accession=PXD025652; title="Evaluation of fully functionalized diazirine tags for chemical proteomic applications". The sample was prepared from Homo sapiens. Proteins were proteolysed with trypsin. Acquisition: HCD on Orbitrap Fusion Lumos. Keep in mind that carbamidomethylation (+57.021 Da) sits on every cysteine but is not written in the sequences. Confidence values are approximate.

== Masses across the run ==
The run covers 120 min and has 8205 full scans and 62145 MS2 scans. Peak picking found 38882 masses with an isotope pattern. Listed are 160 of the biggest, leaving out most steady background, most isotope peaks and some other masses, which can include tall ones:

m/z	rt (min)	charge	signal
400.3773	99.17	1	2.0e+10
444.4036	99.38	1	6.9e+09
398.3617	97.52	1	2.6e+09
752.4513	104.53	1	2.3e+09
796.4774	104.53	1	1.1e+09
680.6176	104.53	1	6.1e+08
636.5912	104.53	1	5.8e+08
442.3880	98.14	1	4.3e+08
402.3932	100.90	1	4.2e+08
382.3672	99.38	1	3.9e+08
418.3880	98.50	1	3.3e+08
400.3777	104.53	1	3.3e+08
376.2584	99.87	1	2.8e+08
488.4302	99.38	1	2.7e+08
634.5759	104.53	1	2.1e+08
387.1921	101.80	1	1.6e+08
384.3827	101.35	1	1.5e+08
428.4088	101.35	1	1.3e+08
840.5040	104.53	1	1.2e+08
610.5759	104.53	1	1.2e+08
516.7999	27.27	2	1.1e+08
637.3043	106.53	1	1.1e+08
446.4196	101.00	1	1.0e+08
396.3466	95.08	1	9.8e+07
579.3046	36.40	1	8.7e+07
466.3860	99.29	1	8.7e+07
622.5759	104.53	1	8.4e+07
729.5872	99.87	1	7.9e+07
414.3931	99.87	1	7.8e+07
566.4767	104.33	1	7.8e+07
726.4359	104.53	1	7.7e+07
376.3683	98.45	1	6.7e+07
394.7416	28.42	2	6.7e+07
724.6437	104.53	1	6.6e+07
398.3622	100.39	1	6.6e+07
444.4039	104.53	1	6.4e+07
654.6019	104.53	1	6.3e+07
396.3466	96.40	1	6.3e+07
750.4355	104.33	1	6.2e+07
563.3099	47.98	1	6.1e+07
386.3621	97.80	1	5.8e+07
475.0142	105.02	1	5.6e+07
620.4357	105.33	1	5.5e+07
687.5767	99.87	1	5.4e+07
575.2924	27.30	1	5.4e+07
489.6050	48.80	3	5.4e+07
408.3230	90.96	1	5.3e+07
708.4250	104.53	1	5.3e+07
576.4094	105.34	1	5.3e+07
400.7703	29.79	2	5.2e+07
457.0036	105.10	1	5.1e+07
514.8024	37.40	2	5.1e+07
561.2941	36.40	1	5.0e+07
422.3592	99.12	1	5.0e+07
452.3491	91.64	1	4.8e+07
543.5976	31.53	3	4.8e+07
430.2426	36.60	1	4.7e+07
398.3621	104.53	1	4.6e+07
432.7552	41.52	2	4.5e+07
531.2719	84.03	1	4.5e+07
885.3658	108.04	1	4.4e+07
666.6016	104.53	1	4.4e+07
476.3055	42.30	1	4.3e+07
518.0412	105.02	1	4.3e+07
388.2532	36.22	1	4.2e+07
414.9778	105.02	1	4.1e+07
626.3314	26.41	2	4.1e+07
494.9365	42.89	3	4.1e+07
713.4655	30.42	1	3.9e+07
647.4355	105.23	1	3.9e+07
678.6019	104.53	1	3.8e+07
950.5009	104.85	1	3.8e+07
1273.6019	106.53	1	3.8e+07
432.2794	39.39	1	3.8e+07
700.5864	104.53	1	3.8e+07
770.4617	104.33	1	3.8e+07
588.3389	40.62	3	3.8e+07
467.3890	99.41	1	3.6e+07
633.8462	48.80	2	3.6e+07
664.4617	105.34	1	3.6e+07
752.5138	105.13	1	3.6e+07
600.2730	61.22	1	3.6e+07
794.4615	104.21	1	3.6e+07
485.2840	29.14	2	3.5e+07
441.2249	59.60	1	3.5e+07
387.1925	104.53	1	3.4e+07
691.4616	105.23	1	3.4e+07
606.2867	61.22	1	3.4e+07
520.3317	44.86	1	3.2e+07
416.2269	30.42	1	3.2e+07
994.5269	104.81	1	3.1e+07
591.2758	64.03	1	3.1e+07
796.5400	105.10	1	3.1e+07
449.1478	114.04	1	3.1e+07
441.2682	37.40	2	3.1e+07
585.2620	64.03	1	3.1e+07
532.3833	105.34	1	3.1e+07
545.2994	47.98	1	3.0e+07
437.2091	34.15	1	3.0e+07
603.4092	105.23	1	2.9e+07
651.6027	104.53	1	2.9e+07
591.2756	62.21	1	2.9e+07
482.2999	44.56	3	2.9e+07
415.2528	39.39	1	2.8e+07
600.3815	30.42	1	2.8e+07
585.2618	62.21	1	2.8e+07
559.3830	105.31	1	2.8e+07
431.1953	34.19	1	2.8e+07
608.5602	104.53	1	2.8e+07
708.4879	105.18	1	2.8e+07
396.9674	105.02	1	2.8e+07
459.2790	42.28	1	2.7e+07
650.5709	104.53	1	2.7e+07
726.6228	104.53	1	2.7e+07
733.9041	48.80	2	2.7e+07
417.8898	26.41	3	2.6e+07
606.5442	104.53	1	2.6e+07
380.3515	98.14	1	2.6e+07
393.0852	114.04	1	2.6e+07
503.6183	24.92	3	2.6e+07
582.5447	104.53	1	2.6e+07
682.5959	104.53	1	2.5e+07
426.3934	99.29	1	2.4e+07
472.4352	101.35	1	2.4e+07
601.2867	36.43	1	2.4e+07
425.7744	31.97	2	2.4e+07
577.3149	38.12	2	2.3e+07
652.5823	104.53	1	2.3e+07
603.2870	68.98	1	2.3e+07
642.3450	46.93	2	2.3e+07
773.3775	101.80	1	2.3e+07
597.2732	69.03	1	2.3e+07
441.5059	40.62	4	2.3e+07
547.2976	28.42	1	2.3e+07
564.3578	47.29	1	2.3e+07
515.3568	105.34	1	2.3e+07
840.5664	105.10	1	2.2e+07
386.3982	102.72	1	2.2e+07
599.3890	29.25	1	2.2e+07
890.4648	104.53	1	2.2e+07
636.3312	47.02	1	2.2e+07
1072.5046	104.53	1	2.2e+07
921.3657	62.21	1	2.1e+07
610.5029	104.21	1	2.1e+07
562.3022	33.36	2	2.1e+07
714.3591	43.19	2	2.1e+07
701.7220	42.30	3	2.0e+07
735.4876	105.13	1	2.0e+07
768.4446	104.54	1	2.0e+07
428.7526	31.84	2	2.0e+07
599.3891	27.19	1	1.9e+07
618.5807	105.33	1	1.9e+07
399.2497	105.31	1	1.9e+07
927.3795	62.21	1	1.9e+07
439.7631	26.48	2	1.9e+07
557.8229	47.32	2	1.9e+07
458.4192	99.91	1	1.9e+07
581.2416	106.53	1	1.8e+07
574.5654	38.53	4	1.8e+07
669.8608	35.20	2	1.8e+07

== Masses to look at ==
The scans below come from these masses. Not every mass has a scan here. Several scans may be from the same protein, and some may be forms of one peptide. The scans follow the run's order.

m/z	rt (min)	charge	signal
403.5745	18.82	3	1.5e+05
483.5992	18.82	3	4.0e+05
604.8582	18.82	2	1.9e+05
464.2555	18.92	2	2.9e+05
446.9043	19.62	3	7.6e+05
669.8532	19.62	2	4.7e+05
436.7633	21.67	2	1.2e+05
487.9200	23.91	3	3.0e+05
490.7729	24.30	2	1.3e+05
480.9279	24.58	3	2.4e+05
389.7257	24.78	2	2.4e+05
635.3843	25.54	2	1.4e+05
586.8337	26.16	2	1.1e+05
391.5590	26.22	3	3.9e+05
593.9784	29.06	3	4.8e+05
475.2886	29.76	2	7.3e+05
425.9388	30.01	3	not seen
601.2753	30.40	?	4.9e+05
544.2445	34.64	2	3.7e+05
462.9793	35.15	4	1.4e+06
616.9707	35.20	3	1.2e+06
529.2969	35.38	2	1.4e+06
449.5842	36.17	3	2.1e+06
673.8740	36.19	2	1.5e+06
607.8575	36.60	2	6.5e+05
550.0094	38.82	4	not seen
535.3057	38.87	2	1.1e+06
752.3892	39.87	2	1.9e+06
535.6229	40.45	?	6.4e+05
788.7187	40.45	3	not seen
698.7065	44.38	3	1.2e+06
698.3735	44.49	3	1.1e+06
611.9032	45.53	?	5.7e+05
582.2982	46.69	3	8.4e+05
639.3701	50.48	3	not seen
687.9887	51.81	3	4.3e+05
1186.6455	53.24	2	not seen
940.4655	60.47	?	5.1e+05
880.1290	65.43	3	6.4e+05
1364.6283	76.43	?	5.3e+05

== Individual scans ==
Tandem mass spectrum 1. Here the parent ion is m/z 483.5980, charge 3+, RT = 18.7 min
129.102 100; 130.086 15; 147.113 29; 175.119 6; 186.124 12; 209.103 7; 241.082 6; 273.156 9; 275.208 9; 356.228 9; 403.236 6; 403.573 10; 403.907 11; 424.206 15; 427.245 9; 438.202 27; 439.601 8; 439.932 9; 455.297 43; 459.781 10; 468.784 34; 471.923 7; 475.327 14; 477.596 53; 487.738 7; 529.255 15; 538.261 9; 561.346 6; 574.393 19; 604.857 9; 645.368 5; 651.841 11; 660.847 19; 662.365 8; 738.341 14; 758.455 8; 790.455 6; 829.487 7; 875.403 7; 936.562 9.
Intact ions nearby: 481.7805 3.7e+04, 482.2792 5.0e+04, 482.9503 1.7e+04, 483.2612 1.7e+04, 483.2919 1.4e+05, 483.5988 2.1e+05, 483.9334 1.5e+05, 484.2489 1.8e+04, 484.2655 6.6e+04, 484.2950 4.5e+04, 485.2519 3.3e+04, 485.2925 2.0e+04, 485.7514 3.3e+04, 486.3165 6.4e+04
Best hit: EE(-18.01)SGKPGAHVTVKK
Posterior probability: 0.45
Next best: E(-18.01)ESGKPGAHVTVKK (confidence 0.45)
From: Heterogeneous nuclear ribonucleoproteins A2/B1 (HNRNPA2B1, P22626)
Peak labels (best match): 129.102 [y1-H2O], 130.086 [y1-NH3], 147.113 [y1], 186.124 [int GK], 209.103 [int AH], 241.082 [b2], 273.156 [int SGK], 275.208 [y2], 356.228 [y6^2+], 403.573 [y12^3+], 403.907 [y12^3+ M+1], 438.202 [b9^2+], 459.781 [y9-H2O^2+], 468.784 [y9^2+], 475.327 [y4], 477.596 [parent-H2O^3+], 487.738 [b10^2+], 529.255 [b11-H2O^2+], 538.261 [b11^2+], 561.346 [y11^2+], 574.393 [y5], 604.857 [y12^2+], 651.841 [b13^2+], 738.341 [b8], 875.403 [b9], 936.562 [y9]

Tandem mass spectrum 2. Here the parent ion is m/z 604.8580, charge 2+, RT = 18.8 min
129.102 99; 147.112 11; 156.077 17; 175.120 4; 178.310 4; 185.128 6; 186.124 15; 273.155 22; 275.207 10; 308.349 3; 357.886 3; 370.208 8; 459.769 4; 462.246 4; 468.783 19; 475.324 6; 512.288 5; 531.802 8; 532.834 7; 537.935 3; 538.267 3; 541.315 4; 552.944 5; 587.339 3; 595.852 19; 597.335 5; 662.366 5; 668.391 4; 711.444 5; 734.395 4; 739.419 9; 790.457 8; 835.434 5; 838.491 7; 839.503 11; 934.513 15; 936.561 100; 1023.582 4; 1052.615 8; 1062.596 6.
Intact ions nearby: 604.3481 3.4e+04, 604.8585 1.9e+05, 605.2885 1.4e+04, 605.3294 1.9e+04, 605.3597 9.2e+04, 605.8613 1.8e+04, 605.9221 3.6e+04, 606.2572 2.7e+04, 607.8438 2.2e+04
Best hit: SGKPGAHVTVKK
Posterior probability: 0.99
From: Heterogeneous nuclear ribonucleoproteins A2/B1 (HNRNPA2B1, P22626)
Peak labels: 129.102 [y1-H2O], 147.112 [y1], 186.124 [int GK], 273.155 [b3], 275.207 [y2], 370.208 [b4], 462.246 [int PGAHV], 468.783 [y9^2+], 475.324 [y4], 531.802 [b11^2+], 532.834 [y10^2+], 595.852 [parent-H2O^2+], 711.444 [y6], 734.395 [b8], 835.434 [b9], 839.503 [y8], 934.513 [b10], 936.561 [y9], 1062.596 [b11]

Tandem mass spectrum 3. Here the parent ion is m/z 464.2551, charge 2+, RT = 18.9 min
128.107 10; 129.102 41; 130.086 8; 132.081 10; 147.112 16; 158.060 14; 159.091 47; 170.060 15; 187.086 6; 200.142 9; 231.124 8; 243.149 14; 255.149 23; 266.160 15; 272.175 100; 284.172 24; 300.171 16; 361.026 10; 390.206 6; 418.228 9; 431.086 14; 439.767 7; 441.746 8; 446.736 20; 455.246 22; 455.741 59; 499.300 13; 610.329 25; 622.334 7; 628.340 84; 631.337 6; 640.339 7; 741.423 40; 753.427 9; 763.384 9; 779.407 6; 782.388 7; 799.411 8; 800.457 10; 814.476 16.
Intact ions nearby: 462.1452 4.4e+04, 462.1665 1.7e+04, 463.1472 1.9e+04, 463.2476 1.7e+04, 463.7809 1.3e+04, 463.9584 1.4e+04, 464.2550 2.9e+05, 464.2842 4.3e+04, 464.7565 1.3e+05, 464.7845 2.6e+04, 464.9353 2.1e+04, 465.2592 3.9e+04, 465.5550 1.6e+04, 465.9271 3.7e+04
Best hit: WIESKHK
Posterior probability: 0.99
From: Calreticulin (CALR, P27797)
Peak labels: 129.102 [y1-H2O], 130.086 [y1-NH3], 147.112 [y1], 159.091 [Imm-W], 266.160 [y2-H2O], 272.175 [a2], 284.172 [y2], 300.171 [b2], 455.246 [parent-H2O^2+], 455.741 [parent-NH3^2+], 499.300 [y4], 610.329 [y5-H2O], 628.340 [y5], 741.423 [y6], 763.384 [b6-H2O]

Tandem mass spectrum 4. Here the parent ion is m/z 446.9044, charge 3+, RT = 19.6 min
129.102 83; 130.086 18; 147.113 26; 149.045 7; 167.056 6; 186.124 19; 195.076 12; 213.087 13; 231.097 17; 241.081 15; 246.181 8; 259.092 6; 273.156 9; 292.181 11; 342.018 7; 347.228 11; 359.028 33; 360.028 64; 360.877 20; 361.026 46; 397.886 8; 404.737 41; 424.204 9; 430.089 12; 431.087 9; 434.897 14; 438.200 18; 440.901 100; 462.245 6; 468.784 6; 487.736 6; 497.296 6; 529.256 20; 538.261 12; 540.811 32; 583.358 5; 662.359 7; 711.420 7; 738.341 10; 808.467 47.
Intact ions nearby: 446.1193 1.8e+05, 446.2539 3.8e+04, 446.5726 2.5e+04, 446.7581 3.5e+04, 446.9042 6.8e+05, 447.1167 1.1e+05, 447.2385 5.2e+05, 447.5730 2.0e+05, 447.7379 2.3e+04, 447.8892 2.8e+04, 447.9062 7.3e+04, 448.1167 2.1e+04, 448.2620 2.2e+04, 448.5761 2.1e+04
Best hit: EESGKPGAHVTVK
Posterior probability: 0.99
From: Heterogeneous nuclear ribonucleoproteins A2/B1 (HNRNPA2B1, P22626)
Peak labels: 129.102 [y1-H2O], 130.086 [y1-NH3], 147.113 [y1], 186.124 [int GK], 231.097 [a2], 241.081 [b2-H2O], 246.181 [y2], 259.092 [b2], 273.156 [int SGK], 292.181 [y5^2+], 347.228 [y3], 360.877 [y11^3+], 404.737 [y8^2+], 438.200 [b9-H2O^2+], 440.901 [parent-H2O^3+], 462.245 [int PGAHV], 468.784 [y9^2+], 487.736 [b10-H2O^2+], 497.296 [y10^2+], 538.261 [b11-H2O^2+], 540.811 [y11^2+], 583.358 [y5], 711.420 [y7], 738.341 [b8-H2O], 808.467 [y8]

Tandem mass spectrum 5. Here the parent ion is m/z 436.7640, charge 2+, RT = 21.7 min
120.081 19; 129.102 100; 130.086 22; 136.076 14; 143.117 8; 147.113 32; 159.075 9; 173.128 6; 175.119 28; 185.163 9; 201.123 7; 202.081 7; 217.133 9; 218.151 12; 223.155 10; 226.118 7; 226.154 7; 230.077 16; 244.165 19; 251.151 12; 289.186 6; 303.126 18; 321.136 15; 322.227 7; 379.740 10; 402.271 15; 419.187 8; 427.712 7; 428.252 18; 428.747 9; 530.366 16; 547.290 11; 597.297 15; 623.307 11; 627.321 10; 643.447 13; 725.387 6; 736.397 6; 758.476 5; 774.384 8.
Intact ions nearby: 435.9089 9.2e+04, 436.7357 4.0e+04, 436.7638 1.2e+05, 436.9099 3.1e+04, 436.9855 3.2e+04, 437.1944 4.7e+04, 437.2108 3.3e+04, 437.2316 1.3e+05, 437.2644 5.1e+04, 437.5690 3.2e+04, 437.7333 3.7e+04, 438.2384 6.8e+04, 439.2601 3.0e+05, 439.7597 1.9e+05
Best hit: NDIKLAAK
Posterior probability: 0.99
From: Serrate RNA effector molecule homolog (SRRT, Q9BXP5)
Peak labels: 129.102 [y1-H2O], 130.086 [y1-NH3], 147.113 [y1], 201.123 [y2-NH3], 202.081 [a2], 218.151 [y2], 230.077 [b2], 289.186 [y3], 322.227 [y6^2+], 379.740 [y7^2+], 402.271 [y4], 428.252 [parent-NH3^2+], 530.366 [y5], 643.447 [y6], 758.476 [y7]

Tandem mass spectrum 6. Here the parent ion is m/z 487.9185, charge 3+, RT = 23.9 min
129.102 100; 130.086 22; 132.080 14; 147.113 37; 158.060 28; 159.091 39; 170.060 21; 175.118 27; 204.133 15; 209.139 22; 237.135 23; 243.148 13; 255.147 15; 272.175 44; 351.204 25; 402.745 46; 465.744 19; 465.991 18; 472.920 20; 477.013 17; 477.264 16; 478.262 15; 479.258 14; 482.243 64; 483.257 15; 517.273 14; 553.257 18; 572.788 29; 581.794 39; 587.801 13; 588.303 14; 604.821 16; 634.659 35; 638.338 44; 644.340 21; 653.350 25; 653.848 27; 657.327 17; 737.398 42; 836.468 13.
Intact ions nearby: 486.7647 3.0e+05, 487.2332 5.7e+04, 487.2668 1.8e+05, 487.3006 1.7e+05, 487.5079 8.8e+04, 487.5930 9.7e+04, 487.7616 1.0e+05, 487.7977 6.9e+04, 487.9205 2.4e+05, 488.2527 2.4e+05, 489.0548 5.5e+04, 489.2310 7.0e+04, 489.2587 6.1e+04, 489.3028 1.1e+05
Best hit: WIESKHKSDFGK
Posterior probability: 0.99
From: Calreticulin (CALR, P27797)
Peak labels: 129.102 [y1-H2O], 130.086 [y1-NH3], 147.113 [y1], 159.091 [Imm-W], 204.133 [y2], 272.175 [a2], 351.204 [y3], 482.243 [parent-NH3^3+], 517.273 [y9^2+], 553.257 [y5], 572.788 [y10-H2O^2+], 581.794 [y10^2+], 638.338 [y11^2+], 644.340 [b5]

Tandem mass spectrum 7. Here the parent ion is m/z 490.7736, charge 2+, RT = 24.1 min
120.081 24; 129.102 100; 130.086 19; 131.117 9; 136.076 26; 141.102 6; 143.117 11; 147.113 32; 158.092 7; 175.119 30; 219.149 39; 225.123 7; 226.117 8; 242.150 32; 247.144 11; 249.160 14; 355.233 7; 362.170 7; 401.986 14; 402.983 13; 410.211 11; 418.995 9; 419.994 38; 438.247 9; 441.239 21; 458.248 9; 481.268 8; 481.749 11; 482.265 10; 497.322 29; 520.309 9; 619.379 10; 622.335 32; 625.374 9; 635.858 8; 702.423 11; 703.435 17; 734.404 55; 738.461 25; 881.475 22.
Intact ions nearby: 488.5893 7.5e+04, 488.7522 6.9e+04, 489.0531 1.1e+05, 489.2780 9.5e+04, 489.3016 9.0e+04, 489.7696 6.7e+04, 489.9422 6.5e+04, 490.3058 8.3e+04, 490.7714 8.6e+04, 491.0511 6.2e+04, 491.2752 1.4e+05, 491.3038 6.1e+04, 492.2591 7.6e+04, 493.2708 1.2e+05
Best hit: VFDVTKGSK
Posterior probability: 0.99
From: Membrane-associated progesterone receptor component 2 (PGRMC2, O15173)
Peak labels: 120.081 [Imm-F], 129.102 [y1-H2O], 130.086 [y1-NH3], 147.113 [y1], 219.149 [a2], 247.144 [b2], 362.170 [b3], 441.239 [y8^2+], 482.265 [parent-NH3^2+], 520.309 [y5], 619.379 [y6], 734.404 [y7], 881.475 [y8]

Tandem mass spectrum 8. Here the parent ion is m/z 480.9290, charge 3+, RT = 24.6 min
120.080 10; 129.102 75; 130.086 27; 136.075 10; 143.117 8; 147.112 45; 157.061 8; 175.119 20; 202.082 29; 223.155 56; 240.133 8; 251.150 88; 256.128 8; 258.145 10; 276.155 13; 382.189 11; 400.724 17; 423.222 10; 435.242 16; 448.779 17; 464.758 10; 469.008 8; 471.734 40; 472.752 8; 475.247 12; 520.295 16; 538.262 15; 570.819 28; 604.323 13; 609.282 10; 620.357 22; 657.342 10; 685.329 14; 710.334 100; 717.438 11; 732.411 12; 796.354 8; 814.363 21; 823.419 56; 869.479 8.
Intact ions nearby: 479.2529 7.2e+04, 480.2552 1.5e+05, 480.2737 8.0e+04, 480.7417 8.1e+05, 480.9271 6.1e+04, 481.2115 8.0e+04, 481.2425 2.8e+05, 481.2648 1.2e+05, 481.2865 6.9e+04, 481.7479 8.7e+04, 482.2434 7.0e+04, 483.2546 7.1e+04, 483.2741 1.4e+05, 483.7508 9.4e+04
Best hit: SNVTAVHKANIMR
Posterior probability: 0.99
From: Isocitrate dehydrogenase [NAD] subunit alpha, mitochondrial (IDH3A, P50213)
Peak labels: 175.119 [y1], 202.082 [b2], 435.242 [y7^2+], 520.295 [y9^2+], 570.819 [y10^2+], 604.323 [y5], 620.357 [y11^2+], 869.479 [y7]
Probably co-isolated: HLTGEFEK [z=2] - 147.112 [y1], 251.150 [b2], 276.155 [y2], 423.222 [y3], 538.262 [b5], 685.329 [b6], 710.334 [y6], 823.419 [y7]

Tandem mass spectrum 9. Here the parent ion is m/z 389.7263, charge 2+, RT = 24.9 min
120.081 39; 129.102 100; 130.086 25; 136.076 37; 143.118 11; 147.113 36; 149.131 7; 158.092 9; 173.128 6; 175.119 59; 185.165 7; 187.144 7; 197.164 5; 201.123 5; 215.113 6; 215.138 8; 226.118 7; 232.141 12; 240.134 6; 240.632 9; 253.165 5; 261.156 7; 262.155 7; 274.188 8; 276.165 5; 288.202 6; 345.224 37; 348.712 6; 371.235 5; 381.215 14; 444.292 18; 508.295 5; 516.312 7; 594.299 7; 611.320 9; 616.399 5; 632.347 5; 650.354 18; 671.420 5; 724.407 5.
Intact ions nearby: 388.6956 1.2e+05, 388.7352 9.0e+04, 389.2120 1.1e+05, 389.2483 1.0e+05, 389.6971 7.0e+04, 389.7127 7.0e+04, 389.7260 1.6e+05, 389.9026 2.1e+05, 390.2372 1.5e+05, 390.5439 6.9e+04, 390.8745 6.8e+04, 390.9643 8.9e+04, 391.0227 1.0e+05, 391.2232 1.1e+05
Best hit: unassigned

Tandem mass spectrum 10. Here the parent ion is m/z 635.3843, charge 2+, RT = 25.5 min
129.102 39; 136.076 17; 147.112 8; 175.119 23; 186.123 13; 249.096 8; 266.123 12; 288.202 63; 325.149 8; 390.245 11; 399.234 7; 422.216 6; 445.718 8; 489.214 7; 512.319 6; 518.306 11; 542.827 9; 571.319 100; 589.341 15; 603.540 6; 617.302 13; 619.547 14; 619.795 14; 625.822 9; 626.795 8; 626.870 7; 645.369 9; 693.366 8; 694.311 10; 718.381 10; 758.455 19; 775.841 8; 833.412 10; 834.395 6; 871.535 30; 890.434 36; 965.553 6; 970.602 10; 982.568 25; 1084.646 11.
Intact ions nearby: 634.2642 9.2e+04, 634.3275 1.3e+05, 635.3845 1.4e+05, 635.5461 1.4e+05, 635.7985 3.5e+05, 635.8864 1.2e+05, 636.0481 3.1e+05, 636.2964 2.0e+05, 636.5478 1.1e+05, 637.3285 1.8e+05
Best hit: GKNVLINKDIR
Posterior probability: 0.99
From: Calreticulin (CALR, P27797)
Peak labels: 175.119 [y1], 186.123 [b2], 288.202 [y2], 399.234 [b4], 512.319 [b5], 542.827 [y9^2+], 626.870 [parent-NH3^2+], 645.369 [y5], 758.455 [y6], 871.535 [y7], 970.602 [y8], 982.568 [b9], 1084.646 [y9]
Probably co-isolated: HQGVM(+15.99)VGM(+15.99)GQKDSYVGDEAQSKR [z=4] - 266.123 [b2], 390.245 [y3], 422.216 [b4], 518.306 [y4], 589.341 [y5], 718.381 [y6], 833.412 [y7], 890.434 [y8]

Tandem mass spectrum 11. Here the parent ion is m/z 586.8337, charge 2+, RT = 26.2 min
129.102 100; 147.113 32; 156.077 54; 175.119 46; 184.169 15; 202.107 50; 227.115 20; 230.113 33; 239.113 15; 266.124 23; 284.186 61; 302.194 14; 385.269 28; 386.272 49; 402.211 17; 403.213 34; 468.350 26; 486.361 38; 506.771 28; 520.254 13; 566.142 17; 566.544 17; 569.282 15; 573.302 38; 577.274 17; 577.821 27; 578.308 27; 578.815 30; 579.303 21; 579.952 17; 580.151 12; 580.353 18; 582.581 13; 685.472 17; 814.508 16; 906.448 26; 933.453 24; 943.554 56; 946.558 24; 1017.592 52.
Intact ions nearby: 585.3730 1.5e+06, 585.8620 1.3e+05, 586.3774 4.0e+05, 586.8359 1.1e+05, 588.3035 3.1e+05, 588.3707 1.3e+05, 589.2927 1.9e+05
Best hit: TQEEIVAKVR
Posterior probability: 0.90
From: Protein disulfide-isomerase A4 (PDIA4, P13667)
Peak labels: 175.119 [y1], 230.113 [b2], 685.472 [y6], 814.508 [y7], 943.554 [y8]

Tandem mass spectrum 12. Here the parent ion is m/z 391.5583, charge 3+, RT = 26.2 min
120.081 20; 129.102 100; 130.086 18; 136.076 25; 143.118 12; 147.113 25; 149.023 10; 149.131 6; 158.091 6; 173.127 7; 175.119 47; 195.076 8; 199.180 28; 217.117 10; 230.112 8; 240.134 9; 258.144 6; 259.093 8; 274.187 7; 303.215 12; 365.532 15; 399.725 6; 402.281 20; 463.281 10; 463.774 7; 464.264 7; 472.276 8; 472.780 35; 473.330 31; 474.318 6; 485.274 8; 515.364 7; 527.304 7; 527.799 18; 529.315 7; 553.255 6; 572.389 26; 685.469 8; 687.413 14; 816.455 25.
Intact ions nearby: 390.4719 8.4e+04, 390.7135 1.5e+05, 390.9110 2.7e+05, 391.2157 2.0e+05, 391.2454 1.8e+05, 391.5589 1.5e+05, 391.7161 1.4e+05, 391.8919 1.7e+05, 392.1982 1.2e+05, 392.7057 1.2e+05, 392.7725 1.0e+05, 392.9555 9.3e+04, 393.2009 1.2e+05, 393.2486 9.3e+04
Same neutral mass as scan 11, at another charge and at about the same time. The peaks in common include that scan's b2, y1 and y6.
Best hit: TQEEIVAKVR
Posterior probability: 0.99
From: Protein disulfide-isomerase A4 (PDIA4, P13667)
Peak labels: 158.091 [y1-NH3], 175.119 [y1], 230.112 [b2], 274.187 [y2], 402.281 [y3], 472.276 [y8^2+], 527.304 [y9-H2O^2+], 527.799 [y9-NH3^2+], 572.389 [y5], 685.469 [y6]

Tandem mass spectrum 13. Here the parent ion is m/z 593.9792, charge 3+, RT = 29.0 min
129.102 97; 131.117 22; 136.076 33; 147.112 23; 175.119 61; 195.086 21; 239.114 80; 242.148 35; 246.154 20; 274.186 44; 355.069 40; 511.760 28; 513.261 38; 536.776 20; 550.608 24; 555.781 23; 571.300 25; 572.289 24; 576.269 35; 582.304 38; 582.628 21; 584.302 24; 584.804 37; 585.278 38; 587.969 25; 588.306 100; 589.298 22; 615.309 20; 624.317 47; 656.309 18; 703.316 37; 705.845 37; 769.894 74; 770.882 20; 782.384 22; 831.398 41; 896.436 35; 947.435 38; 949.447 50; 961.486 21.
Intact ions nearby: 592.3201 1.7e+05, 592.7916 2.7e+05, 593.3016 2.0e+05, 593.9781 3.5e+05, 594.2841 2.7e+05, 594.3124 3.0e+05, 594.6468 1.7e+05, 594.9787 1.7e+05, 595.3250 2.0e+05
Best hit: LQKYHTINGHNAEVR
Posterior probability: 0.99
From: Heterogeneous nuclear ribonucleoproteins A2/B1 (HNRNPA2B1, P22626)
Peak labels: 136.076 [Imm-Y], 175.119 [y1], 242.148 [b2], 274.186 [y2], 555.781 [y10^2+], 587.969 [parent-H2O^3+], 588.306 [y5], 615.309 [y11-H2O^2+], 624.317 [y11^2+], 705.845 [y12^2+], 769.894 [y13^2+], 782.384 [y7], 896.436 [y8]

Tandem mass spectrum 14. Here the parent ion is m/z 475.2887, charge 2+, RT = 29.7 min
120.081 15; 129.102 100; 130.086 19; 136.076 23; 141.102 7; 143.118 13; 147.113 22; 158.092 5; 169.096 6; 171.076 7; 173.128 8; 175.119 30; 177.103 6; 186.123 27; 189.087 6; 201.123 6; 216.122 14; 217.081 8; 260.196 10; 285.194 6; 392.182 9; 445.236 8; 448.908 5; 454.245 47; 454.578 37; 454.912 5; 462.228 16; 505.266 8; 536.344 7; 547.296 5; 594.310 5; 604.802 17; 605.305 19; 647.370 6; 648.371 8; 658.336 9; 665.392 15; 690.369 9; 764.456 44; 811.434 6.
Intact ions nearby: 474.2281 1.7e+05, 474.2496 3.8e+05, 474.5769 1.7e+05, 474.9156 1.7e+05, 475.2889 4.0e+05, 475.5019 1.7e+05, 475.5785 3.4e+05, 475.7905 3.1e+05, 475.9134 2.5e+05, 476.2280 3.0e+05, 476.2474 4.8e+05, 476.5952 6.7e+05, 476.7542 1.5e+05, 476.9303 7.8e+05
Best hit: GKVEYLLK
Posterior probability: 0.99
From: Chromobox protein homolog 1 (CBX1, P83916)
Peak labels: 129.102 [y1-H2O], 130.086 [y1-NH3], 136.076 [Imm-Y], 147.113 [y1], 169.096 [b2-NH3], 186.123 [b2], 260.196 [y2], 285.194 [b3], 392.182 [int VEY], 505.266 [int VEYL], 536.344 [y4], 647.370 [y5-H2O], 665.392 [y5], 764.456 [y6]

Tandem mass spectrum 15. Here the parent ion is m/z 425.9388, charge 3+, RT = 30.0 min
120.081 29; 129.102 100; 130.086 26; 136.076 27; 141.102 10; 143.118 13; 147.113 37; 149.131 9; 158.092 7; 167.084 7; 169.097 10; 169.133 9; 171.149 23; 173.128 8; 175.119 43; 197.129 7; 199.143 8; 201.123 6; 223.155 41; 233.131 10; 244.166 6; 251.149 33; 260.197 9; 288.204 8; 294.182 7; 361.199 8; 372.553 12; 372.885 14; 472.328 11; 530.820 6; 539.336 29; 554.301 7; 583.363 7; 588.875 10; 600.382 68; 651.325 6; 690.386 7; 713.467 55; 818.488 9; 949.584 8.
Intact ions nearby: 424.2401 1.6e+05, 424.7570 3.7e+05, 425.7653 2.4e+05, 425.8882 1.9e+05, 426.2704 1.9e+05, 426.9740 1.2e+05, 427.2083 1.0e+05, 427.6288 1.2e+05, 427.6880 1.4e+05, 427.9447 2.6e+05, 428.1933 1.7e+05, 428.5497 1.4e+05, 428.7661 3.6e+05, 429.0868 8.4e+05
Best hit: VVKGKVEYLLK
Posterior probability: 0.99
From: Chromobox protein homolog 1 (CBX1, P83916)
Peak labels: 129.102 [y1-H2O], 130.086 [y1-NH3], 136.076 [Imm-Y], 147.113 [y1], 171.149 [a2], 199.143 [b2], 260.197 [y2], 530.820 [y9-NH3^2+], 539.336 [y9^2+], 588.875 [y10^2+], 949.584 [y8]

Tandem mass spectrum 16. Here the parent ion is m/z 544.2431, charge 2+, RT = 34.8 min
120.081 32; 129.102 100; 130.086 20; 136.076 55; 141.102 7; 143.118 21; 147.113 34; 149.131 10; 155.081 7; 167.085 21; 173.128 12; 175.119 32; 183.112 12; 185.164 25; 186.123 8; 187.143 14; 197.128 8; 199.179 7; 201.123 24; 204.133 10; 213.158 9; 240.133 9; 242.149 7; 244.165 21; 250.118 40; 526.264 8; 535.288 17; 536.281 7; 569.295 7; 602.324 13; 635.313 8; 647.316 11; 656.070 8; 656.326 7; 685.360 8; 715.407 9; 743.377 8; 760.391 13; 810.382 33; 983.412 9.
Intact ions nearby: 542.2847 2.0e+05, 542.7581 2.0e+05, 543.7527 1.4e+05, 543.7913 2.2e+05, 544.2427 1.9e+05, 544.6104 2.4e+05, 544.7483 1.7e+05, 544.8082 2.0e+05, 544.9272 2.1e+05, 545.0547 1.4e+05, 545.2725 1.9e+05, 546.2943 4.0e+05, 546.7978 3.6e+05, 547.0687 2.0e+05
Best hit: NYYEQWGK
Posterior probability: 0.98
From: Heterogeneous nuclear ribonucleoproteins A2/B1 (HNRNPA2B1, P22626)
Peak labels: 129.102 [y1-H2O], 130.086 [y1-NH3], 136.076 [Imm-Y], 147.113 [y1], 186.123 [y2-H2O], 204.133 [y2], 250.118 [a2], 647.316 [y5], 810.382 [y6]

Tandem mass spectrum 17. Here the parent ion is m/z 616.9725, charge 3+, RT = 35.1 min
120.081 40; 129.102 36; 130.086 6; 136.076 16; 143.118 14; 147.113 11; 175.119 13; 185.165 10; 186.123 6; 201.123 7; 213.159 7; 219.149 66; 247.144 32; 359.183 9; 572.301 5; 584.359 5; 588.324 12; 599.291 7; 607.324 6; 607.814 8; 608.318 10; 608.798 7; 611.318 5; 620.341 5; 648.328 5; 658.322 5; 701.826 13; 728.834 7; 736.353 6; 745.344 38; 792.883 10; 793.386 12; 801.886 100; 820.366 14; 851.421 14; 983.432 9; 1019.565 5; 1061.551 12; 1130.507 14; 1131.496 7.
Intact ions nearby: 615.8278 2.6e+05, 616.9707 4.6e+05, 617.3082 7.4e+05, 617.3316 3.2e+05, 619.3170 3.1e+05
Best hit: FVLSSGKFYGDEEKDK
Posterior probability: 0.99
From: Calreticulin (CALR, P27797)
Peak labels: 120.081 [Imm-F], 129.102 [y1-H2O], 130.086 [y1-NH3], 136.076 [Imm-Y], 147.113 [y1], 185.165 [int VL-CO], 186.123 [int GK], 201.123 [int LS], 213.159 [int VL], 219.149 [a2], 247.144 [b2], 701.826 [y12^2+], 745.344 [y13^2+], 792.883 [y14-H2O^2+], 793.386 [y14-H2O^2+ M+1], 801.886 [y14^2+], 820.366 [y7], 851.421 [y15^2+], 983.432 [y8], 1130.507 [y9]

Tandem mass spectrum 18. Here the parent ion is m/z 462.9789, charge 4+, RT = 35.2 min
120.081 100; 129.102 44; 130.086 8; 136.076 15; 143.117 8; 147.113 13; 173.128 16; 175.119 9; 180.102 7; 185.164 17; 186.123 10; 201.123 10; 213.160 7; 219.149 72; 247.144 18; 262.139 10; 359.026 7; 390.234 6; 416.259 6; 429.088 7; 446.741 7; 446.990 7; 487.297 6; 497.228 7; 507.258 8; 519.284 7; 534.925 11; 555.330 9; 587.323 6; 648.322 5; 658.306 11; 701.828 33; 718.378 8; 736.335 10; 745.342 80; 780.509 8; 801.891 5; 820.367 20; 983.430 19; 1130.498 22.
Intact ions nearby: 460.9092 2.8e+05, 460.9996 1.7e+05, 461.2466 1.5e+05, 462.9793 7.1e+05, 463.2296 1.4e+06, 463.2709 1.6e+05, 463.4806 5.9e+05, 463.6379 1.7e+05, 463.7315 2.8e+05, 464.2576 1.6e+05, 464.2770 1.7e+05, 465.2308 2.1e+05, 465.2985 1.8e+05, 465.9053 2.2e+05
The same neutral mass as scan 17, at another charge and at about the same time. Shared peaks include that scan's b2, y1, y7, y8, y9, y12^2+, y13^2+ and y14^2+.
Best hit: FVLSSGKFYGDEEKDK
Posterior probability: 0.99
From: Calreticulin (CALR, P27797)
Peak labels: 120.081 [Imm-F], 129.102 [y1-H2O], 130.086 [y1-NH3], 136.076 [Imm-Y], 147.113 [y1], 173.128 [int LS-CO], 185.164 [int VL-CO], 186.123 [int GK], 201.123 [int LS], 213.160 [int VL], 219.149 [a2], 247.144 [b2], 262.139 [y2], 390.234 [y3], 497.228 [y13^3+], 534.925 [y14^3+], 648.322 [y5], 658.306 [y11^2+], 701.828 [y12^2+], 736.335 [y13-H2O^2+], 745.342 [y13^2+], 801.891 [y14^2+], 820.367 [y7], 983.430 [y8], 1130.498 [y9]
Probably co-isolated: KPMVVLGSSALQR [z=3] - 175.119 [y1], 416.259 [y3], 487.297 [y4], 555.330 [b5], 718.378 [y7]

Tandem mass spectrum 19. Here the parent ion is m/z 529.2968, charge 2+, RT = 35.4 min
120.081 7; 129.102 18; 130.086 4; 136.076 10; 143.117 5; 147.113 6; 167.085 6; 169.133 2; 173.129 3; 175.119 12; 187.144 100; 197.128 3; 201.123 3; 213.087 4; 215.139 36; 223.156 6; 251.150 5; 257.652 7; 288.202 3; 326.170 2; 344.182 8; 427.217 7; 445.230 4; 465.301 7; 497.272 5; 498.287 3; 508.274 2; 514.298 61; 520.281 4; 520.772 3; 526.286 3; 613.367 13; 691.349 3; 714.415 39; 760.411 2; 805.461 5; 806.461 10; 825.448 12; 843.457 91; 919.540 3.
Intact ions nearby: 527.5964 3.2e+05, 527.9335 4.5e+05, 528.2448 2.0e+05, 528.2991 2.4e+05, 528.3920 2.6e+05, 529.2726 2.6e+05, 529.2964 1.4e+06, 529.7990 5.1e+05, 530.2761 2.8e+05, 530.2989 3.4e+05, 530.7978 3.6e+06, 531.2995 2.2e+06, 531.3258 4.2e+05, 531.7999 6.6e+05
Best hit: TLETVPLER
Posterior probability: 0.99
From: Heterogeneous nuclear ribonucleoproteins A2/B1 (HNRNPA2B1, P22626)
Peak labels: 173.129 [int TV-CO], 175.119 [y1], 187.144 [a2], 197.128 [b2-H2O], 201.123 [int TV], 215.139 [b2], 257.652 [y4^2+], 326.170 [b3-H2O], 344.182 [b3], 427.217 [b4-H2O], 445.230 [b4], 497.272 [y4-NH3], 514.298 [y4], 526.286 [b5-H2O], 613.367 [y5], 714.415 [y6], 825.448 [y7-H2O], 843.457 [y7]

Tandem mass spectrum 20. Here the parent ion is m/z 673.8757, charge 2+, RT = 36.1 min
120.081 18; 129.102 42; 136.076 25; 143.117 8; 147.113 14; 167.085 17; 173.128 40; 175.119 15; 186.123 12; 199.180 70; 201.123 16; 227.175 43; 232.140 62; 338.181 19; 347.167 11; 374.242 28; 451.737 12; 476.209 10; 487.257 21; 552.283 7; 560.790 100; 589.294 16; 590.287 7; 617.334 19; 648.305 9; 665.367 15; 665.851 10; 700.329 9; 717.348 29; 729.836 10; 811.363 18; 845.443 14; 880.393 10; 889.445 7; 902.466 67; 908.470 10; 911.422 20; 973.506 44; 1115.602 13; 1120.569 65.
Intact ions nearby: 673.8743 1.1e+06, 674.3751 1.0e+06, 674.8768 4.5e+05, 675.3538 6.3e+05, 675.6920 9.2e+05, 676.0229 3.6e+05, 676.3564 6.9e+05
Best hit: LIFAGKQLEDGR
Posterior probability: 0.99
From: Ubiquitin-ribosomal protein eL40 fusion protein (UBA52, P62987) (or a close relative)
Peak labels: 120.081 [Imm-F], 175.119 [y1], 186.123 [int GK], 199.180 [a2], 227.175 [b2], 232.140 [y2], 347.167 [y3], 374.242 [b3], 451.737 [y8^2+], 476.209 [y4], 487.257 [y9^2+], 552.283 [y10-NH3^2+], 560.790 [y10^2+], 589.294 [y5], 617.334 [y11^2+], 665.367 [parent-NH3^2+], 700.329 [y6-NH3], 717.348 [y6], 845.443 [y7], 902.466 [y8], 973.506 [y9], 1115.602 [b10], 1120.569 [y10]

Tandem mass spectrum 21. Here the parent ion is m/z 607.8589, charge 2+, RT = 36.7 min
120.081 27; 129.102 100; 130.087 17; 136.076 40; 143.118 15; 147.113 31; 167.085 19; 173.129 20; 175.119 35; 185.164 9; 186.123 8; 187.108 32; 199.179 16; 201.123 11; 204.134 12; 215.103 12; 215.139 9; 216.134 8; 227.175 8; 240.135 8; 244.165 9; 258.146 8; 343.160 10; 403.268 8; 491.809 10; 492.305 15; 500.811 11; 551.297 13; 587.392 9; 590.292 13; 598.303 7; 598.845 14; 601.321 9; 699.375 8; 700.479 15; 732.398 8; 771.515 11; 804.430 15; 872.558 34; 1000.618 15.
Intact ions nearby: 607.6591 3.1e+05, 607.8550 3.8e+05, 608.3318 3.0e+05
Best hit: DVQTALALAKGK
Posterior probability: 0.99
From: 3-hydroxyacyl-CoA dehydrogenase type-2 (HSD17B10, Q99714)
Peak labels: 129.102 [y1-H2O], 130.087 [y1-NH3], 147.113 [y1], 186.123 [y2-H2O], 187.108 [a2], 204.134 [y2], 215.103 [b2], 343.160 [b3], 403.268 [y4], 491.809 [y10-H2O^2+], 492.305 [y10-NH3^2+], 500.811 [y10^2+], 587.392 [y6], 598.845 [parent-H2O^2+], 699.375 [b7], 700.479 [y7], 771.515 [y8], 872.558 [y9], 1000.618 [y10]

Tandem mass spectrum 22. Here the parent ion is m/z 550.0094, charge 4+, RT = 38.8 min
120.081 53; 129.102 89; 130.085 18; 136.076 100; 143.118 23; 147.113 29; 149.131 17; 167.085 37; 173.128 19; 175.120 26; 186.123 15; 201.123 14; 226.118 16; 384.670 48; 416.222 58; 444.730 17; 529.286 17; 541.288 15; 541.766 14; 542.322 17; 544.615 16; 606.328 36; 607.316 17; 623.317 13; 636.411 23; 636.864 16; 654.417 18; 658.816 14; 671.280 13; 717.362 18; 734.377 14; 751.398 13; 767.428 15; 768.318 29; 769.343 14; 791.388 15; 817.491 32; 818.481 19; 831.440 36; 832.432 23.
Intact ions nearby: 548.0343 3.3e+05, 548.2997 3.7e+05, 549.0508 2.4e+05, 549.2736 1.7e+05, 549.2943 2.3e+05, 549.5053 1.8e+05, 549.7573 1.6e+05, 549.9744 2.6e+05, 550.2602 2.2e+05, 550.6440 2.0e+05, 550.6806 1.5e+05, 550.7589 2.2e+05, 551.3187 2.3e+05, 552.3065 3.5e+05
Best hit: AHESVVKSEDFSLPAYM(+15.99)DR
Posterior probability: 0.90
From: Cytochrome c oxidase subunit 4 isoform 1, mitochondrial (COX4I1, P13073)
Peak labels: 120.081 [Imm-F], 136.076 [Imm-Y], 175.120 [y1], 384.670 [y6^2+], 541.766 [b10^2+], 623.317 [b6], 658.816 [b12^2+], 671.280 [y5], 734.377 [b7-NH3], 751.398 [b7]

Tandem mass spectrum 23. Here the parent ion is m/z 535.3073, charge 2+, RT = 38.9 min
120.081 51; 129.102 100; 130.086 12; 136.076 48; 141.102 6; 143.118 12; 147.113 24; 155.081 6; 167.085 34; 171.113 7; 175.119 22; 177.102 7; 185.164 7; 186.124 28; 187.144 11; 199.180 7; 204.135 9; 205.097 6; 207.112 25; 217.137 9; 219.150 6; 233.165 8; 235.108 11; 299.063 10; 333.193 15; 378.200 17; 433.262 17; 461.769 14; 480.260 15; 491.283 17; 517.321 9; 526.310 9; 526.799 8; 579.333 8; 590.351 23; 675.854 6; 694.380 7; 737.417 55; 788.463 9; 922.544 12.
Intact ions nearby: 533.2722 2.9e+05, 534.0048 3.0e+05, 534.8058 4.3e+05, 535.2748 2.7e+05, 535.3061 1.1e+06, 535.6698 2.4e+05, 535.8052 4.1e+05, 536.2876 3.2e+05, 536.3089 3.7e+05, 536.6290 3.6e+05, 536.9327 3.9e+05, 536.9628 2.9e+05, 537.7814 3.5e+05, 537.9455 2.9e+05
Best hit: FGKFVLSSGK
Posterior probability: 0.99
From: Calreticulin (CALR, P27797)
Peak labels: 120.081 [Imm-F], 129.102 [y1-H2O], 130.086 [y1-NH3], 147.113 [y1], 177.102 [a2], 186.124 [y2-H2O], 204.135 [y2], 205.097 [b2], 333.193 [b3], 378.200 [y4], 433.262 [y8^2+], 461.769 [y9^2+], 480.260 [b4], 491.283 [y5], 526.310 [parent-H2O^2+], 526.799 [parent-NH3^2+], 579.333 [b5], 590.351 [y6], 737.417 [y7], 922.544 [y9]

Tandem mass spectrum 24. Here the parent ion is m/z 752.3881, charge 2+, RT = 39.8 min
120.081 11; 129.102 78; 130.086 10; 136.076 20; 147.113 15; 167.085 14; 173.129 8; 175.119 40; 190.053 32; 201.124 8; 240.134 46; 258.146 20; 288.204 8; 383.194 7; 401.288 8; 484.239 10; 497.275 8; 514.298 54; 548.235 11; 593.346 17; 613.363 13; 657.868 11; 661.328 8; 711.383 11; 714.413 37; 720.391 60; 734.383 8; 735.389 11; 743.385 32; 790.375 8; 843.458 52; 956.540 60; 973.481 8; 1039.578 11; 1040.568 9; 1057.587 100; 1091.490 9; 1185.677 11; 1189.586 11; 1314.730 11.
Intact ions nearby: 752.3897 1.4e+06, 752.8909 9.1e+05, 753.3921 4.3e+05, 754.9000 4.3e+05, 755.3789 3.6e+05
Relative to scan 19, the neutral mass is about 446.18 Da heavier. The peaks in common include scan 19's y1, y4, y5, y6 and y7. Shifted by that mass: that scan's b2 to 661.328 (b5 here), b3 to 790.375 (b6 here).
Best hit: (+42.01)-M(+15.99)EKTLETVPLER
Posterior probability: 0.99
From: Heterogeneous nuclear ribonucleoproteins A2/B1 (HNRNPA2B1, P22626)
Peak labels: 173.129 [int TV-CO], 175.119 [y1], 190.053 [b1], 201.124 [int TV], 240.134 [int EK-H2O], 258.146 [int EK], 383.194 [b3-CH4SO], 484.239 [b4-CH4SO], 497.275 [y4-NH3], 514.298 [y4], 548.235 [b4], 593.346 [y10^2+], 613.363 [y5], 657.868 [y11^2+], 661.328 [b5], 714.413 [y6], 720.391 [parent-CH4SO^2+], 743.385 [parent-H2O^2+], 790.375 [b6], 843.458 [y7], 956.540 [y8], 1039.578 [y9-H2O], 1040.568 [y9-NH3], 1057.587 [y9], 1185.677 [y10], 1314.730 [y11]

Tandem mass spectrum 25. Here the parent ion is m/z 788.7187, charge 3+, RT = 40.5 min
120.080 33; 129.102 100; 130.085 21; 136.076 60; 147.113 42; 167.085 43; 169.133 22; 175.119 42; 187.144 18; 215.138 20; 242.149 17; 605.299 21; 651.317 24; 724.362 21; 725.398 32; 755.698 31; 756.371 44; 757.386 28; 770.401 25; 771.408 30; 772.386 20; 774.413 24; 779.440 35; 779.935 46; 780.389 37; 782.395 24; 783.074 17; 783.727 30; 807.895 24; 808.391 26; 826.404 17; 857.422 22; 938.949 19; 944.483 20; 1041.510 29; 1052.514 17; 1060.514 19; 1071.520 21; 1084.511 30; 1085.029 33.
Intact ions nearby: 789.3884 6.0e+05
Best hit: VPSGFYVGSYVHGAM(+15.99)QSPSLHK
Posterior probability: 0.90
From: Elongation factor Ts, mitochondrial (TSFM, P43897)
Peak labels: 120.080 [Imm-F], 129.102 [y1-H2O], 130.085 [y1-NH3], 136.076 [Imm-Y], 147.113 [y1], 169.133 [a2], 651.317 [b6], 755.698 [y21^3+], 807.895 [y15^2+], 808.391 [y15^2+ M+1], 857.422 [y16^2+], 938.949 [y17^2+], 1052.514 [y20-CH4SO^2+], 1071.520 [y10], 1084.511 [y20^2+]

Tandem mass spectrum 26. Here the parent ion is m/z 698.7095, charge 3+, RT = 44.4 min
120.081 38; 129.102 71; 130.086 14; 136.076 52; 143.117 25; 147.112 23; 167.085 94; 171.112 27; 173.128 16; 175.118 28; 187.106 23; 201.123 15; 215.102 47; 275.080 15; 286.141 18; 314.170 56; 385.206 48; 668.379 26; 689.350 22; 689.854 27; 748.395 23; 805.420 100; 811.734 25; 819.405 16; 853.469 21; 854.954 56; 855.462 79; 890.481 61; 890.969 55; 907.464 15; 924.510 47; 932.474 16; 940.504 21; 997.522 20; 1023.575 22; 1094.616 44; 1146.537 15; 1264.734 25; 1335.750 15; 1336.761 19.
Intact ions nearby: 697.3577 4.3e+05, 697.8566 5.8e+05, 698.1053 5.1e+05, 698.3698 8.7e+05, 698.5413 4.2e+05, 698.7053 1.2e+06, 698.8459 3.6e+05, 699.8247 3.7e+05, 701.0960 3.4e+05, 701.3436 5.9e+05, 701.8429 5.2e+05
Best hit: VDVAVNCAGIAVASKTYNLK isolated at M+1
Posterior probability: 0.99
From: 3-hydroxyacyl-CoA dehydrogenase type-2 (HSD17B10, Q99714)
Peak labels: 129.102 [y1-H2O], 130.086 [y1-NH3], 136.076 [Imm-Y], 143.117 [int VA-CO], 147.112 [y1], 171.112 [int VA], 187.106 [a2], 215.102 [b2], 275.080 [int NC], 314.170 [b3], 385.206 [b4], 668.379 [y13^2+], 748.395 [y14^2+], 805.420 [y15^2+], 853.469 [y7], 854.954 [y16^2+], 855.462 [y16^2+ M+1], 890.481 [y17^2+], 924.510 [y8], 997.522 [y19^2+], 1023.575 [y9], 1094.616 [y10], 1264.734 [y12], 1335.750 [y13], 1336.761 [y13 M+1]

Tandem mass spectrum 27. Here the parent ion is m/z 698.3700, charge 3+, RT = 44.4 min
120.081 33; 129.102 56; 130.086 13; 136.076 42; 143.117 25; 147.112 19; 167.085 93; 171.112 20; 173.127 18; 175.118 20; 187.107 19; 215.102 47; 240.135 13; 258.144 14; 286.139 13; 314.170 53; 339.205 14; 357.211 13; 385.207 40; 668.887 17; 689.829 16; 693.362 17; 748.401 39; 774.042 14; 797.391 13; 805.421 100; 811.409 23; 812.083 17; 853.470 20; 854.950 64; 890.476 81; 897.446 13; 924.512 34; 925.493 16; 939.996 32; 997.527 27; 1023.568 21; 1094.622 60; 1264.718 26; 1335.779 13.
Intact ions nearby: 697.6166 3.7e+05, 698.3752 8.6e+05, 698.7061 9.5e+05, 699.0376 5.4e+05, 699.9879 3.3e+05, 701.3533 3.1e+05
Best hit: VDVAVNCAGIAVASKTYNLK
Posterior probability: 0.99
From: 3-hydroxyacyl-CoA dehydrogenase type-2 (HSD17B10, Q99714)
Peak labels: 129.102 [y1-H2O], 130.086 [y1-NH3], 136.076 [Imm-Y], 143.117 [int VA-CO], 147.112 [y1], 171.112 [int VA], 187.107 [a2], 215.102 [b2], 240.135 [int VAS-H2O], 258.144 [int VAS], 286.139 [int DVA], 314.170 [b3], 357.211 [y3-NH3], 385.207 [b4], 748.401 [y14^2+], 805.421 [y15^2+], 853.470 [y7], 854.950 [y16^2+], 890.476 [y17^2+], 924.512 [y8], 939.996 [y18^2+], 997.527 [y19^2+], 1023.568 [y9], 1094.622 [y10], 1264.718 [y12], 1335.779 [y13]

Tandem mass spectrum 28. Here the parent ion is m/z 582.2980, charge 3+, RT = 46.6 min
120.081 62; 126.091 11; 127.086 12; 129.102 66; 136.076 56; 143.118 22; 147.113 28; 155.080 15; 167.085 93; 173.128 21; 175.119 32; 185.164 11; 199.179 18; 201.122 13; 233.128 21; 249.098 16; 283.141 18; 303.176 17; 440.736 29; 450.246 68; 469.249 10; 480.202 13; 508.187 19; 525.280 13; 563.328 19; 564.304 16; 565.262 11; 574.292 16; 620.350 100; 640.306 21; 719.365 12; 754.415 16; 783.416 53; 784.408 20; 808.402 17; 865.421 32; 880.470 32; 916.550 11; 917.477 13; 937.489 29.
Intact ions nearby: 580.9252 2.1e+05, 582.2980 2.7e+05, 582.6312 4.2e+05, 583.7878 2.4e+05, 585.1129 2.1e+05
Best hit: GSKFYGPAGPYGIFAGR
Posterior probability: 0.99
From: Membrane-associated progesterone receptor component 2 (PGRMC2, O15173)
Peak labels: 120.081 [Imm-F], 127.086 [int GP-CO], 136.076 [Imm-Y], 155.080 [int GP], 175.119 [y1], 283.141 [b5-H2O^2+], 303.176 [y3], 440.736 [y8^2+], 450.246 [y4], 469.249 [y9^2+], 563.328 [y5], 620.350 [y6], 640.306 [b6], 783.416 [y7], 808.402 [b8], 865.421 [b9], 880.470 [y8], 937.489 [y9]

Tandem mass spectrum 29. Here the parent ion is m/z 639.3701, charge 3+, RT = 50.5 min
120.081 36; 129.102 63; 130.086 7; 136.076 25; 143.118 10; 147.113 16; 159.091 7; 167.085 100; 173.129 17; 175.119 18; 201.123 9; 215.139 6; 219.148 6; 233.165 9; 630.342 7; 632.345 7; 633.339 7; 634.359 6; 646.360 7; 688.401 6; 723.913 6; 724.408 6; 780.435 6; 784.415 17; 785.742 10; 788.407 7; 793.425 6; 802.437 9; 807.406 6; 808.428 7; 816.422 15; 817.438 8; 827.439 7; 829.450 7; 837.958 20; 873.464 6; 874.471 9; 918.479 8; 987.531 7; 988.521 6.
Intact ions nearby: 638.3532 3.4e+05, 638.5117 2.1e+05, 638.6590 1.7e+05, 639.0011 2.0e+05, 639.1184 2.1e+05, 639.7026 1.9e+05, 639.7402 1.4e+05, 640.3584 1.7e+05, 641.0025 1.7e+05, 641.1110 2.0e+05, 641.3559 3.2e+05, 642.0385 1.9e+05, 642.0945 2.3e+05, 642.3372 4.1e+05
Best hit: LKDLAFLKNQLESLQR
Posterior probability: 0.99
From: SLC35A4 upstream open reading frame protein (SLC35A4, L0R6Q1)
Peak labels: 120.081 [Imm-F], 175.119 [y1], 632.345 [y5], 688.401 [b6], 723.913 [y12^2+], 724.408 [y12^2+ M+1], 780.435 [y13^2+], 829.450 [y14-NH3^2+], 837.958 [y14^2+], 873.464 [y7], 987.531 [y8]

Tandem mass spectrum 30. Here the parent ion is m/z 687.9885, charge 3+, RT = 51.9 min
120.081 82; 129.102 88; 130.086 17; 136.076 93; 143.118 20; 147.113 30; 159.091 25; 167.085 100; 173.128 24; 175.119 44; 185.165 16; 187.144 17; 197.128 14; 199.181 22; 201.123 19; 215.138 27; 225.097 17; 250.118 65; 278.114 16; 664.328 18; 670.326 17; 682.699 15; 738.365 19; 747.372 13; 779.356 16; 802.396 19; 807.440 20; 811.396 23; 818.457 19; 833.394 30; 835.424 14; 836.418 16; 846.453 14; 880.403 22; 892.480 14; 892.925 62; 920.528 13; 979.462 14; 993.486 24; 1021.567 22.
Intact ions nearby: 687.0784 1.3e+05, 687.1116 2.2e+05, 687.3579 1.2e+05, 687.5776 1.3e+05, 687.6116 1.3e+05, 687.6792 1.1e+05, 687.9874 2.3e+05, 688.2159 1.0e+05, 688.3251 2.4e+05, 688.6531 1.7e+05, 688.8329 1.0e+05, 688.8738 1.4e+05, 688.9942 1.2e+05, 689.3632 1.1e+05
Best hit: NYYEQWGKLTDCVVMR
Posterior probability: 0.90
From: Heterogeneous nuclear ribonucleoproteins A2/B1 (HNRNPA2B1, P22626)
Peak labels: 136.076 [Imm-Y], 159.091 [Imm-W], 175.119 [y1], 250.118 [a2], 278.114 [b2], 664.328 [y5], 738.365 [y12-NH3^2+], 779.356 [y6], 802.396 [y13-H2O^2+], 811.396 [y13^2+], 880.403 [y7], 892.925 [y14^2+], 993.486 [y8]

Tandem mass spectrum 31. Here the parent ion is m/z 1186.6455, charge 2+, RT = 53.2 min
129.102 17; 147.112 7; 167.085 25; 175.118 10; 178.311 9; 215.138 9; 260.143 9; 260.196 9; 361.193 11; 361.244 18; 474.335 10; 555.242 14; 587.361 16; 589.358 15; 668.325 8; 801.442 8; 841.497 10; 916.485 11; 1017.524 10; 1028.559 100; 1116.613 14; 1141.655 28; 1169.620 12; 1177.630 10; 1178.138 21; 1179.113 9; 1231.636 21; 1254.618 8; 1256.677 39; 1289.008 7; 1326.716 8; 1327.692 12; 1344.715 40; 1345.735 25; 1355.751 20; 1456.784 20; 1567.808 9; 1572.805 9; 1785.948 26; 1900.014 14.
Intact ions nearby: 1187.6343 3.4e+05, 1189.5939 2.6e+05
Best hit: MKTILSNQTVDIPENVDITLK
Posterior probability: 0.90
From: Large ribosomal subunit protein uL6 (RPL9, P32969)
Peak labels: 129.102 [y1-H2O], 147.112 [y1], 215.138 [int TI], 260.143 [b2], 260.196 [y2], 361.193 [b3], 361.244 [y3], 474.335 [y4], 555.242 [int PENVD], 587.361 [b5], 589.358 [y5], 668.325 [int PENVDI], 916.485 [b8], 1017.524 [b9], 1028.559 [y9], 1116.613 [b10], 1141.655 [y10], 1177.630 [parent-H2O^2+], 1178.138 [parent-NH3^2+], 1231.636 [b11], 1256.677 [y11], 1326.716 [b12-H2O], 1327.692 [b12-NH3], 1344.715 [b12], 1355.751 [y12], 1456.784 [y13], 1567.808 [y14-NH3], 1785.948 [y16]

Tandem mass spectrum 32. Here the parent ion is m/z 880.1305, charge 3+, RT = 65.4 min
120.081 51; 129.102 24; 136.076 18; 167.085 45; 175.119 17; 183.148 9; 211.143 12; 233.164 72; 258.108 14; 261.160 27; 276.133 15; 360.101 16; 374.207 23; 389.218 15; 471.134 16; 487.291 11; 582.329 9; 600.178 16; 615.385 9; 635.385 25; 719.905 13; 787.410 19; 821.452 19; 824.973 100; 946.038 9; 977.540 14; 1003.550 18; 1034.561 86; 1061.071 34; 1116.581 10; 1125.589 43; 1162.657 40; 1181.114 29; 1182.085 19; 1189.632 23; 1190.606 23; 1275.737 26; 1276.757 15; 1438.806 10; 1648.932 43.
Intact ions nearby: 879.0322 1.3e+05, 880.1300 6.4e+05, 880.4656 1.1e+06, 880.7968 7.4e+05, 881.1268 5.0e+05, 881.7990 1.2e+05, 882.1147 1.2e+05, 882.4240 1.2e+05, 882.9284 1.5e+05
Best hit: LFQEDDEIPLYLKGGVADALLYR
Posterior probability: 0.99
From: Cytochrome c oxidase subunit 7A2, mitochondrial (COX7A2, P14406)
Peak labels: 120.081 [Imm-F], 136.076 [Imm-Y], 175.119 [y1], 183.148 [int IP-CO], 211.143 [int IP], 233.164 [a2], 258.108 [int QE], 261.160 [b2], 276.133 [int FQ], 360.101 [int EDD], 374.207 [int PLY], 389.218 [b3], 487.291 [int IPLY], 615.385 [int PLYLK], 635.385 [y5], 719.905 [y13^2+], 821.452 [y7], 824.973 [y15^2+], 946.038 [y17^2+], 977.540 [y9], 1003.550 [y18^2+], 1034.561 [y10], 1061.071 [y19^2+], 1116.581 [y20-H2O^2+], 1125.589 [y20^2+], 1162.657 [y11], 1275.737 [y12], 1438.806 [y13], 1648.932 [y15]

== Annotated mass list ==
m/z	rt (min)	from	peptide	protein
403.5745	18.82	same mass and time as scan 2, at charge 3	SGKPGAHVTVKK	HNRNPA2B1
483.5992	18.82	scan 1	EE(-18.01)SGKPGAHVTVKK (site uncertain)	HNRNPA2B1
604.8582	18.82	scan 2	SGKPGAHVTVKK	HNRNPA2B1
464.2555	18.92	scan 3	WIESKHK	CALR
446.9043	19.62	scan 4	EESGKPGAHVTVK	HNRNPA2B1
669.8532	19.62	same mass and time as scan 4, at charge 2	EESGKPGAHVTVK	HNRNPA2B1
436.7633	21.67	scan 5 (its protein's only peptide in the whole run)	NDIKLAAK	SRRT (rests on one peptide)
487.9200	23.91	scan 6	WIESKHKSDFGK	CALR
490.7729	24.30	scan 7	VFDVTKGSK	PGRMC2
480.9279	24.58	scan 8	SNVTAVHKANIMR	IDH3A
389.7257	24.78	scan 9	no label	-
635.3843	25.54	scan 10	GKNVLINKDIR	CALR
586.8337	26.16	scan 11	TQEEIVAKVR	PDIA4
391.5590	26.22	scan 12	TQEEIVAKVR	PDIA4
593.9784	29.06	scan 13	LQKYHTINGHNAEVR	HNRNPA2B1
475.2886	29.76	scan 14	GKVEYLLK	CBX1
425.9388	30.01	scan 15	VVKGKVEYLLK	CBX1
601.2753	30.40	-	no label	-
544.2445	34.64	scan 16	NYYEQWGK	HNRNPA2B1
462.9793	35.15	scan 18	FVLSSGKFYGDEEKDK	CALR
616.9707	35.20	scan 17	FVLSSGKFYGDEEKDK	CALR
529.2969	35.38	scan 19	TLETVPLER	HNRNPA2B1
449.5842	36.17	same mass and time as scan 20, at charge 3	LIFAGKQLEDGR	UBA52 (or a close relative)
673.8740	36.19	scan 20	LIFAGKQLEDGR	UBA52 (or a close relative)
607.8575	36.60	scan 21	DVQTALALAKGK	HSD17B10
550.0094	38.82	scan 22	AHESVVKSEDFSLPAYM(+15.99)DR	COX4I1
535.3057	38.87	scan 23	FGKFVLSSGK	CALR
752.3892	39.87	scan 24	(+42.01)-M(+15.99)EKTLETVPLER	HNRNPA2B1
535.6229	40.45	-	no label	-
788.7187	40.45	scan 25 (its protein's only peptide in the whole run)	VPSGFYVGSYVHGAM(+15.99)QSPSLHK	TSFM (rests on one peptide)
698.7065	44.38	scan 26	VDVAVNCAGIAVASKTYNLK isolated at M+1	HSD17B10
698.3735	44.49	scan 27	VDVAVNCAGIAVASKTYNLK	HSD17B10
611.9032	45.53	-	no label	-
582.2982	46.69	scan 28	GSKFYGPAGPYGIFAGR	PGRMC2
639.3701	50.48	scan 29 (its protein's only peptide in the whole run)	LKDLAFLKNQLESLQR	SLC35A4 (rests on one peptide)
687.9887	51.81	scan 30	NYYEQWGKLTDCVVMR	HNRNPA2B1
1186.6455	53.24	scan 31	MKTILSNQTVDIPENVDITLK	RPL9
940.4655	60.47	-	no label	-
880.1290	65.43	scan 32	LFQEDDEIPLYLKGGVADALLYR	COX7A2
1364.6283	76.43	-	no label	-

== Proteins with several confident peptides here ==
- Scans 1, 2, 4, 13, 16, 19, 24 and 30: 8 peptides of Heterogeneous nuclear ribonucleoproteins A2/B1 (HNRNPA2B1, P22626). These scans cover residues 1-12, 39-54, 100-113 and 171-185 of its 353 residues.
- Scans 3, 6, 10, 17, 18 and 23: 5 peptides of Calreticulin (CALR, P27797). These scans cover residues 37-64 and 152-162 of its 417 residues.
- Scans 7 and 28: 2 peptides of Membrane-associated progesterone receptor component 2 (PGRMC2, O15173). These scans cover residues 127-149 of its 223 residues.
- Scans 14 and 15: 2 peptides of Chromobox protein homolog 1 (CBX1, P83916). These scans cover residues 31-41 of its 185 residues.
- Scans 21, 26 and 27: 2 peptides of 3-hydroxyacyl-CoA dehydrogenase type-2 (HSD17B10, Q99714). These scans cover residues 70-81 and 85-104 of its 261 residues.